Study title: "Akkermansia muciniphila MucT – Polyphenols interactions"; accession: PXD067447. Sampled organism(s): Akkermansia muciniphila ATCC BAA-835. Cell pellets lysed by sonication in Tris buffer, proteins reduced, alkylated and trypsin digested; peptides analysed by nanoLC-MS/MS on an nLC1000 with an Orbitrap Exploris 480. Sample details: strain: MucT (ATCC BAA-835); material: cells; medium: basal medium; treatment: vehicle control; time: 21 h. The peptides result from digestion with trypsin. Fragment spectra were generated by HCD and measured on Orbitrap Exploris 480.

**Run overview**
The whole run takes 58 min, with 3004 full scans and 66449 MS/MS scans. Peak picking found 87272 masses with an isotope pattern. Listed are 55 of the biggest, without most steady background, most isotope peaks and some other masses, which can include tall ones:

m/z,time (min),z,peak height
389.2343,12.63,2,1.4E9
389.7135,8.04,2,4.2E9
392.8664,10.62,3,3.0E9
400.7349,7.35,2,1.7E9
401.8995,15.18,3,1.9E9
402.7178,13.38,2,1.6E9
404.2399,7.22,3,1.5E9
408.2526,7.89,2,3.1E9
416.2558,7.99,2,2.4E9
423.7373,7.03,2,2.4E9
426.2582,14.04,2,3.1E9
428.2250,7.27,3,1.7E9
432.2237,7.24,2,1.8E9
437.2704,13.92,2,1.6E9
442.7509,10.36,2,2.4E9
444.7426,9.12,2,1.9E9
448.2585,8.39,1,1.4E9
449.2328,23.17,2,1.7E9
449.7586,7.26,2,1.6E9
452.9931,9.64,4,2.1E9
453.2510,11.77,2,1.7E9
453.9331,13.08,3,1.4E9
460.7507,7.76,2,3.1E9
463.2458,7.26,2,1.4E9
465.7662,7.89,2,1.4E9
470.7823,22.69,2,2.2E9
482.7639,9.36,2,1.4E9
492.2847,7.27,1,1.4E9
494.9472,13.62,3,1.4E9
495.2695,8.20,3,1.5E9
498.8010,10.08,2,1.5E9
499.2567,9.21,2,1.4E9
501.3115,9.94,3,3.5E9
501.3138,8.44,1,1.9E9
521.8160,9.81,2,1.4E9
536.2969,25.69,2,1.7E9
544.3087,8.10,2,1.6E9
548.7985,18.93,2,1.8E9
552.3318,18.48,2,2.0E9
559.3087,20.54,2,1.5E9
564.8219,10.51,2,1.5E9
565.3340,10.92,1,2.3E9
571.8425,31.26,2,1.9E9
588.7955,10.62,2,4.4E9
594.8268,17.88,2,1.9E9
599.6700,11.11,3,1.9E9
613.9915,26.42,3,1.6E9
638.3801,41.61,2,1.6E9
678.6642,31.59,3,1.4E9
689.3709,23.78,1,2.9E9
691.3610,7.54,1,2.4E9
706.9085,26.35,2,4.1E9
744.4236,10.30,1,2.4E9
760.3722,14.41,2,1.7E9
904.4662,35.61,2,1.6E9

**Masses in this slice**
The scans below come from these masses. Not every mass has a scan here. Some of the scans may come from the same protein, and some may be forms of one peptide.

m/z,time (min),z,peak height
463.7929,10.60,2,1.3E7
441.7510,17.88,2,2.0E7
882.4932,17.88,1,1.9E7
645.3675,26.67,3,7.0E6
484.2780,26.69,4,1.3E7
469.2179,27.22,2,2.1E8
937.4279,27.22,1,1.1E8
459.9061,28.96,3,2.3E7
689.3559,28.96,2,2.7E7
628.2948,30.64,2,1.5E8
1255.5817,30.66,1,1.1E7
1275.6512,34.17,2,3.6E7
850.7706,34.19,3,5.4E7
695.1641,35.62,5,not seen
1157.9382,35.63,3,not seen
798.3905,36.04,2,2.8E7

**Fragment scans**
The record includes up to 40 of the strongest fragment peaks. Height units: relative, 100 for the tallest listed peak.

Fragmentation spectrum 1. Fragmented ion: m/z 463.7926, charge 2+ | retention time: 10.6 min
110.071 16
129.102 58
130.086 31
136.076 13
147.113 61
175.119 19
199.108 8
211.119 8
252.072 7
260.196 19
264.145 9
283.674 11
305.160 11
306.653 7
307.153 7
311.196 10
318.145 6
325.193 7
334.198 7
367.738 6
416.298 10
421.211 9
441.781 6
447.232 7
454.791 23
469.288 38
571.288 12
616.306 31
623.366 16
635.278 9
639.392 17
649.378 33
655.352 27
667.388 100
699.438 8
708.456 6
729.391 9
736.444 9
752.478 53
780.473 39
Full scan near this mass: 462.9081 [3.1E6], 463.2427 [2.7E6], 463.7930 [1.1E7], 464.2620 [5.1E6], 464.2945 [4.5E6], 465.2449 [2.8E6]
Identified fragments: 147.113 is y1 +K; 260.196 is y2 +I; 699.438 is y7; 469.288 is b5; 283.674 is b6++ +P; 667.388 is b7 +T; 334.198 is b7++; 780.473 is b8 +I; 129.102 is y1-H2O; 130.086 is y1-NH3; 211.119 is b2-NH3; 649.378 is b7-H2O; 325.193 is b7-H2O++; 639.392 is a7; 752.478 is a8; 454.791 is precursor-H2O++; 199.108 is int PT
Suggested sequence: ARVAAPTIK (prob. 99%)
From: Tetratricopeptide repeat protein (Amuc_0543, B2UP11)

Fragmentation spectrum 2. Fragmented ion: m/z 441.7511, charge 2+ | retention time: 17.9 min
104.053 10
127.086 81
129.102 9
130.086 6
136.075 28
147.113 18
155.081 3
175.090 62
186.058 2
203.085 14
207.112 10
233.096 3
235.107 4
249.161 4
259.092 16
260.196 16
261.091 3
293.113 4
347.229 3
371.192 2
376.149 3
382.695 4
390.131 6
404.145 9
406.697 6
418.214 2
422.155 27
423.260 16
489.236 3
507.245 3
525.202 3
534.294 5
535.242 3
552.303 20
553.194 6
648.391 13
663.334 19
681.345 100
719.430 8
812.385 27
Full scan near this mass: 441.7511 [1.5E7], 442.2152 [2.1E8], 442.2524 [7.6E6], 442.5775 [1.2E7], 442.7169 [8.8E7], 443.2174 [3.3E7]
Identified fragments: 147.113 is y1 +K; 260.196 is y2 +I; 347.229 is y3 +S; 648.391 is y6 +STL; 719.430 is y7 +A; 235.107 is b2 +YA; 129.102 is y1-H2O; 130.086 is y1-NH3; 207.112 is a2; 136.075 is Y immonium
Suggested sequence: YASTLSIK (prob. 99%)
From: Tetratricopeptide repeat protein (Amuc_0543, B2UP11)
Further peaks fit a co-eluting peptide: AMEEYIK (2+, m/z 442.22): 203.085 is b2; 423.260 is y3; 552.303 is y4; 681.345 is y5; 812.385 is y6

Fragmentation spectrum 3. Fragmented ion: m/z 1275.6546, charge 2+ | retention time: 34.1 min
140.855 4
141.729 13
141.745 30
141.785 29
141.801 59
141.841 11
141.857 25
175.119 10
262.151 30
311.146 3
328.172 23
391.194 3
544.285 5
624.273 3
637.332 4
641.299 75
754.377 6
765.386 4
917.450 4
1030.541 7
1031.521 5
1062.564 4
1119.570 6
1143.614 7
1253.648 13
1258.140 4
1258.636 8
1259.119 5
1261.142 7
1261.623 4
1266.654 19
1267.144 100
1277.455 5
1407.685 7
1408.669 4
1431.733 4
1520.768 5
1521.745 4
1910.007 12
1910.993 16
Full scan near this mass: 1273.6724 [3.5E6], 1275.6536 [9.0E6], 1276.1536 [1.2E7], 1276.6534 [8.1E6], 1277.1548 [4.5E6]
Identified fragments: 175.119 is y1 +R; 262.151 is y2 +S; 391.194 is y3 +E; 637.332 is y5 +FV; 765.386 is y6 +Q; 1062.564 is y9 +PTV; 1119.570 is y10 +G; 1407.685 is y13 +SSN; 1520.768 is y14 +L; 1910.007 is y17 +IYI; 328.172 is b3 +NGR; 641.299 is b6 +PTD; 754.377 is b7 +I; 917.450 is b8 +Y; 1030.541 is b9 +I; 1143.614 is b10 +L; 1431.733 is b13 +SSN; 311.146 is b3-NH3; 624.273 is b6-NH3; 1266.654 is precursor-H2O++; 1267.144 is precursor-NH3++
Suggested sequence: NGRPTDIYILSSNGPTVQFVESR (prob. 99%)
From: Tetratricopeptide repeat protein (Amuc_0543, B2UP11)

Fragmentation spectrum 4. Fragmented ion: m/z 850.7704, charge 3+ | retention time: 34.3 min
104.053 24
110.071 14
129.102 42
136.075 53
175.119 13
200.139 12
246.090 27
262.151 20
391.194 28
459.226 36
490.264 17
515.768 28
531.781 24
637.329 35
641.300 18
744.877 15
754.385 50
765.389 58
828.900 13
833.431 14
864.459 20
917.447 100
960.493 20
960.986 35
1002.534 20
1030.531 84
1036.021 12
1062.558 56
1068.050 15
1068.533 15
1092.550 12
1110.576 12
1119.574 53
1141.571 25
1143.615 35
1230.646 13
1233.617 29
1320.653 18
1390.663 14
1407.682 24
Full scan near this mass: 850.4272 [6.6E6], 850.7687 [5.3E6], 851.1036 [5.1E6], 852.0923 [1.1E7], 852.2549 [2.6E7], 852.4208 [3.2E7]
The same neutral mass as scan 3, at another charge and at about the same time. Shared peaks include scan 3's y1, y2, y3, y5, y6, y9, y10 and y13.
Identified fragments: 175.119 is y1 +R; 262.151 is y2 +S; 391.194 is y3 +E; 490.264 is y4 +V; 637.329 is y5 +F; 765.389 is y6 +Q; 864.459 is y7 +V; 1062.558 is y9 +PT; 531.781 is y9++; 1119.574 is y10 +G; 1233.617 is y11 +N; 1320.653 is y12 +S; 1407.682 is y13 +S; 641.300 is b6; 754.385 is b7 +I; 917.447 is b8 +Y; 459.226 is b8++; 1030.531 is b9 +I; 515.768 is b9++; 1143.615 is b10 +L; 1230.646 is b11 +S; 744.877 is b14++ +SNG; 1390.663 is y13-NH3; 1002.534 is a9; 136.075 is Y immonium
Suggested sequence: NGRPTDIYILSSNGPTVQFVESR (prob. 99%)
From: Tetratricopeptide repeat protein (Amuc_0543, B2UP11)

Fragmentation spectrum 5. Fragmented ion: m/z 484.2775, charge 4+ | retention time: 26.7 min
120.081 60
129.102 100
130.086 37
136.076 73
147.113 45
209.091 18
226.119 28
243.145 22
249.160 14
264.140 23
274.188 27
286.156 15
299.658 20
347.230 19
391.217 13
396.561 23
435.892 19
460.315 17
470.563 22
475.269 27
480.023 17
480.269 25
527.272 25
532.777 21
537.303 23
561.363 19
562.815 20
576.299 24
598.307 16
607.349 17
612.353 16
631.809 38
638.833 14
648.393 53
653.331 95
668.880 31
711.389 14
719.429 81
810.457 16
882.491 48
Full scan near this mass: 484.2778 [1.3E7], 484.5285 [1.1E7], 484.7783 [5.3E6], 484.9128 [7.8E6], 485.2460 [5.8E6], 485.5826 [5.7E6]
Compared with scan 2, the neutral mass is about 1051.59 Da heavier. Recurring here: scan 2's y1, y3, y6 and y7.
Identified fragments: 147.113 is y1 +K; 347.230 is y3 +SI; 460.315 is y4 +L; 561.363 is y5 +T; 648.393 is y6 +S; 719.429 is y7 +A; 882.491 is y8 +Y; 562.815 is y10++ +NK; 612.353 is y11++ +V; 607.349 is y16+++; 243.145 is b2 +NK; 527.272 is b4 +FH; 264.140 is b4++; 598.307 is b5 +A; 299.658 is b5++; 711.389 is b6 +L; 810.457 is b7 +V; 129.102 is y1-H2O; 130.086 is y1-NH3; 226.119 is b2-NH3; 480.023 is precursor-NH3++++; 120.081 is F immonium; 136.076 is Y immonium
Suggested sequence: NKFHALVNKYASTLSIK (prob. 99%)
From: Tetratricopeptide repeat protein (Amuc_0543, B2UP11)

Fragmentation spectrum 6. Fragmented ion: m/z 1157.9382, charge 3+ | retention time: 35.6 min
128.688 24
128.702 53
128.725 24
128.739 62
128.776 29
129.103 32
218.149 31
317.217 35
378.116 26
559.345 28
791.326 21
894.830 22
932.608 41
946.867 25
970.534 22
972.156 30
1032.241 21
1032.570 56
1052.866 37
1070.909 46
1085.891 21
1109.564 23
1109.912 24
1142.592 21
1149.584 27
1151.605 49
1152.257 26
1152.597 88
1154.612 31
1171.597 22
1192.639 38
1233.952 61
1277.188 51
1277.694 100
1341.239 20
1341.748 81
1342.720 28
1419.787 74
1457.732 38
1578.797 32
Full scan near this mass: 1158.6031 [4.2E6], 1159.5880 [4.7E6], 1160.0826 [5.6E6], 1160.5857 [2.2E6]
Identified fragments: 218.149 is y2 +AK; 317.217 is y3 +V; 559.345 is y5 +LE; 1171.597 is y11; 1277.188 is y25++; 1341.239 is y26++ +K; 378.116 is b3 +MMD; 791.326 is b7; 1342.720 is b26++; 129.103 is y1-H2O; 1142.592 is b22-NH3++; 1152.257 is precursor-NH3+++; 1152.597 is precursor-NH3+++ isotope; 1277.694 is y25++ isotope
Suggested sequence: MMDWAGVKGLAAKFPVRGANLSPSAQNDLEVAK (prob. 90%)
From: Tetratricopeptide repeat protein (Amuc_0543, B2UP11)

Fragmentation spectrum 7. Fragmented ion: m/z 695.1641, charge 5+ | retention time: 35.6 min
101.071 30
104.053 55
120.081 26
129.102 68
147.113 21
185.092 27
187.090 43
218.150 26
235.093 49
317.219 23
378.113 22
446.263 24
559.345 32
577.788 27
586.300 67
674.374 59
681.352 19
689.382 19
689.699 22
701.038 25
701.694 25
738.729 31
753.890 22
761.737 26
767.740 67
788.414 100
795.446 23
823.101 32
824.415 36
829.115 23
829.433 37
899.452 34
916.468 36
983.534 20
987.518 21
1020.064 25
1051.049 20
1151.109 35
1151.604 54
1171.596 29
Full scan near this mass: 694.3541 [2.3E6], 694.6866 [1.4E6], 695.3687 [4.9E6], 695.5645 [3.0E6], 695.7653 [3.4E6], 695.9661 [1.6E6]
Same neutral mass as scan 6, in a different charge state and at about the same time. Recurring here: that scan's b3, y2, y3, y5 and y11.
Identified fragments: 147.113 is y1 +K; 218.150 is y2 +A; 317.219 is y3 +V; 446.263 is y4 +E; 559.345 is y5 +L; 674.374 is y6 +D; 788.414 is y7 +N; 916.468 is y8 +Q; 987.518 is y9 +A; 1171.596 is y11 +PS; 586.300 is y11++; 983.534 is y19++; 378.113 is b3 +MMD; 753.890 is b14++; 1051.049 is b20++; 701.038 is b20+++; 738.729 is b21+++ +L; 1151.109 is b22++ +S; 767.740 is b22+++; 829.115 is b24+++ +PS; 129.102 is y1-H2O; 899.452 is y8-NH3; 577.788 is y11-NH3++; 235.093 is a2; 185.092 is int SP; 101.071 is Q immonium; 104.053 is M immonium; 120.081 is F immonium; 1151.604 is b22++ isotope
Suggested sequence: MMDWAGVKGLAAKFPVRGANLSPSAQNDLEVAK (prob. 90%)
From: Tetratricopeptide repeat protein (Amuc_0543, B2UP11)

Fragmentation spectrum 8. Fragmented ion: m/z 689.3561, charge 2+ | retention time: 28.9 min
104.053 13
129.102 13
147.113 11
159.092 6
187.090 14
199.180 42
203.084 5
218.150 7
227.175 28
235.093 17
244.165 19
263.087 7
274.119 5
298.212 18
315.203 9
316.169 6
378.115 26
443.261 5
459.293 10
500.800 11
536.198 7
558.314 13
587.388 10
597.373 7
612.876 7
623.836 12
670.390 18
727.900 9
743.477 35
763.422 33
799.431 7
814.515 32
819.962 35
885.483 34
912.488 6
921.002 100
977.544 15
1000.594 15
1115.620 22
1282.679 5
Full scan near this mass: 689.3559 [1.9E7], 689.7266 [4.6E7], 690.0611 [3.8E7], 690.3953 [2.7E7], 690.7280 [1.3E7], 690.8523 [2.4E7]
Relative to scan 7, this peptide measures about 2094.09 Da lighter. Recurring here: that scan's b3, y1 and y2.
Identified fragments: 147.113 is y1 +K; 218.150 is y2 +A; 459.293 is y5 +GLA; 587.388 is y6 +K; 743.477 is y8 +GV; 814.515 is y9 +A; 1000.594 is y10 +W; 500.800 is y10++; 1115.620 is y11 +D; 558.314 is y11++; 623.836 is y12++ +M; 263.087 is b2 +MM; 378.115 is b3 +D; 129.102 is y1-H2O; 235.093 is a2; 104.053 is M immonium; 159.092 is W immonium
Suggested sequence: MMDWAGVKGLAAK (prob. 99%)
From: Tetratricopeptide repeat protein (Amuc_0543, B2UP11)

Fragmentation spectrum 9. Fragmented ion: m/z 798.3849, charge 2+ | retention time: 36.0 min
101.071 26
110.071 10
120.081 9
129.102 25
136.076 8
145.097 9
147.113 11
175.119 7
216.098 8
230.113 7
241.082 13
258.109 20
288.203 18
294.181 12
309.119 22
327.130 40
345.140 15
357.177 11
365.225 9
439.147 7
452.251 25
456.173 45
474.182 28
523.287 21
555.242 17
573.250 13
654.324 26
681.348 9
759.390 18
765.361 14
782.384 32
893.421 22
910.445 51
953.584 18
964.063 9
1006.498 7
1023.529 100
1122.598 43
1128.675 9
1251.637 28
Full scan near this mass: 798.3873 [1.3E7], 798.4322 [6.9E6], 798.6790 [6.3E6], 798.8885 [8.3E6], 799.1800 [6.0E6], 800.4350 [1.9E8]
Identified fragments: 147.113 is y1 +K; 294.181 is y2 +F; 452.251 is y4 +SA; 523.287 is y5 +A; 654.324 is y6 +M; 782.384 is y7 +Q; 910.445 is y8 +Q; 1023.529 is y9 +L; 1122.598 is y10 +V; 1251.637 is y11 +E; 345.140 is b3 +ESQ; 474.182 is b4 +E; 573.250 is b5 +V; 129.102 is y1-H2O; 765.361 is y7-NH3; 893.421 is y8-NH3; 1006.498 is y9-NH3; 681.348 is y12-H2O++; 327.130 is b3-H2O; 456.173 is b4-H2O; 555.242 is b5-H2O; 216.098 is int SQ; 230.113 is int ASA; 258.109 is int QE; 357.177 is int QEV; 101.071 is Q immonium; 120.081 is F immonium
Suggested sequence: ESQEVLQQMASAFK (prob. 90%)
From: Tetratricopeptide repeat protein (Amuc_0543, B2UP11)

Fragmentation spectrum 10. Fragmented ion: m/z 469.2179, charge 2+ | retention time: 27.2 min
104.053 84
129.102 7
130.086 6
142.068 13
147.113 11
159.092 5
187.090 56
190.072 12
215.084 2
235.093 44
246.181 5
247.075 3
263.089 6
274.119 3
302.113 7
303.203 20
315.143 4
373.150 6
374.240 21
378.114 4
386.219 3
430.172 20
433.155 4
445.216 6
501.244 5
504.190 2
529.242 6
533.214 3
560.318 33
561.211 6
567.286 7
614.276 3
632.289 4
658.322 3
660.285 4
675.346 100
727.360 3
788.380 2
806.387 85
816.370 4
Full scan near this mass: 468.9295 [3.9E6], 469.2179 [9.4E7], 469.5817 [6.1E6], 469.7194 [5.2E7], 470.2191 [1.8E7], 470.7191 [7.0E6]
Against scan 8, this peptide measures about 440.28 Da lighter. Recurring here: that scan's b2, b3 and y1. Shifted by that mass: that scan's y8 to 303.203 (y3 here), y9 to 374.240 (y4 here), y10 to 560.318 (y5 here), y11 to 675.346 (y6 here).
Identified fragments: 147.113 is y1 +K; 246.181 is y2 +V; 303.203 is y3 +G; 374.240 is y4 +A; 560.318 is y5 +W; 675.346 is y6 +D; 806.387 is y7 +M; 263.089 is b2 +MM; 378.114 is b3 +D; 129.102 is y1-H2O; 130.086 is y1-NH3; 658.322 is y6-NH3; 788.380 is y7-H2O; 235.093 is a2; 247.075 is int MD; 274.119 is int DW-CO; 302.113 is int DW; 315.143 is int WAG; 373.150 is int DWA; 430.172 is int DWAG; 433.155 is int MDW; 504.190 is int MDWA; 104.053 is M immonium; 159.092 is W immonium
Suggested sequence: MMDWAGVK (prob. 99%)
From: Tetratricopeptide repeat protein (Amuc_0543, B2UP11)

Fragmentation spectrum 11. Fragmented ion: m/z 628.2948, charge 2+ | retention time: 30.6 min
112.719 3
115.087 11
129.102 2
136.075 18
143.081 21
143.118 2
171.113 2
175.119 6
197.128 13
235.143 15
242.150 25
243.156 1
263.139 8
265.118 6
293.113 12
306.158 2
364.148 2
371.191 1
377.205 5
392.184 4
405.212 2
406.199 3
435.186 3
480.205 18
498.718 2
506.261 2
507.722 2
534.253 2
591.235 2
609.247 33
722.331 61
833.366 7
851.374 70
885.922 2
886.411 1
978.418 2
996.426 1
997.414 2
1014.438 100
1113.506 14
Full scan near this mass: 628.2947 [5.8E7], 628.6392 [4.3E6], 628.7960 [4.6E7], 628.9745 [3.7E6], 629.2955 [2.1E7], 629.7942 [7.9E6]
Identified fragments: 175.119 is y1 +R; 306.158 is y2 +M; 480.205 is y4 +CA; 609.247 is y5 +E; 722.331 is y6 +L; 851.374 is y7 +E; 1014.438 is y8 +Y; 507.722 is y8++; 1113.506 is y9 +V; 143.081 is b2 +AA; 242.150 is b3 +V; 405.212 is b4 +Y; 534.253 is b5 +E; 591.235 is y5-H2O; 833.366 is y7-H2O; 996.426 is y8-H2O; 997.414 is y8-NH3; 498.718 is y8-H2O++; 115.087 is a2; 506.261 is a5; 143.118 is int AV-CO; 171.113 is int AV; 235.143 is int VY-CO; 263.139 is int VY; 265.118 is int YE-CO; 293.113 is int YE; 392.184 is int VYE; 406.199 is int YEL; 136.075 is Y immonium
Suggested sequence: AAVYELECAMR (prob. 99%)
From: Tetratricopeptide repeat protein (Amuc_0543, B2UP11)

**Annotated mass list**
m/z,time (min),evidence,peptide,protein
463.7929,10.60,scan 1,ARVAAPTIK,Tetratricopeptide repeat protein (B2UP11)
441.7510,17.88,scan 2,YASTLSIK,Tetratricopeptide repeat protein (B2UP11)
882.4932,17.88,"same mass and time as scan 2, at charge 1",YASTLSIK,Tetratricopeptide repeat protein (B2UP11)
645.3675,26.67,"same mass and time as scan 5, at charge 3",NKFHALVNKYASTLSIK,Tetratricopeptide repeat protein (B2UP11)
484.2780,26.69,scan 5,NKFHALVNKYASTLSIK,Tetratricopeptide repeat protein (B2UP11)
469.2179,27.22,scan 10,MMDWAGVK,Tetratricopeptide repeat protein (B2UP11)
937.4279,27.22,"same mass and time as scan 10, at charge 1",MMDWAGVK,Tetratricopeptide repeat protein (B2UP11)
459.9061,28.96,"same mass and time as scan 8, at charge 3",MMDWAGVKGLAAK,Tetratricopeptide repeat protein (B2UP11)
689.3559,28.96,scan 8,MMDWAGVKGLAAK,Tetratricopeptide repeat protein (B2UP11)
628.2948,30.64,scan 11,AAVYELECAMR,Tetratricopeptide repeat protein (B2UP11)
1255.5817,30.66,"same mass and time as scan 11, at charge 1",AAVYELECAMR,Tetratricopeptide repeat protein (B2UP11)
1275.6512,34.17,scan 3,NGRPTDIYILSSNGPTVQFVESR,Tetratricopeptide repeat protein (B2UP11)
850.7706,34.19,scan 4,NGRPTDIYILSSNGPTVQFVESR,Tetratricopeptide repeat protein (B2UP11)
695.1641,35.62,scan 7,MMDWAGVKGLAAKFPVRGANLSPSAQNDLEVAK,Tetratricopeptide repeat protein (B2UP11)
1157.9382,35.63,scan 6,MMDWAGVKGLAAKFPVRGANLSPSAQNDLEVAK,Tetratricopeptide repeat protein (B2UP11)
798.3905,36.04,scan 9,ESQEVLQQMASAFK,Tetratricopeptide repeat protein (B2UP11)

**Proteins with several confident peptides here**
- Scans 1, 2, 3, 4, 5, 6, 7, 8, 9, 10 and 11: 9 peptides of Tetratricopeptide repeat protein (Amuc_0543, B2UP11). These scans cover residues 25-70, 97-113 and 120-163 of its 340 residues.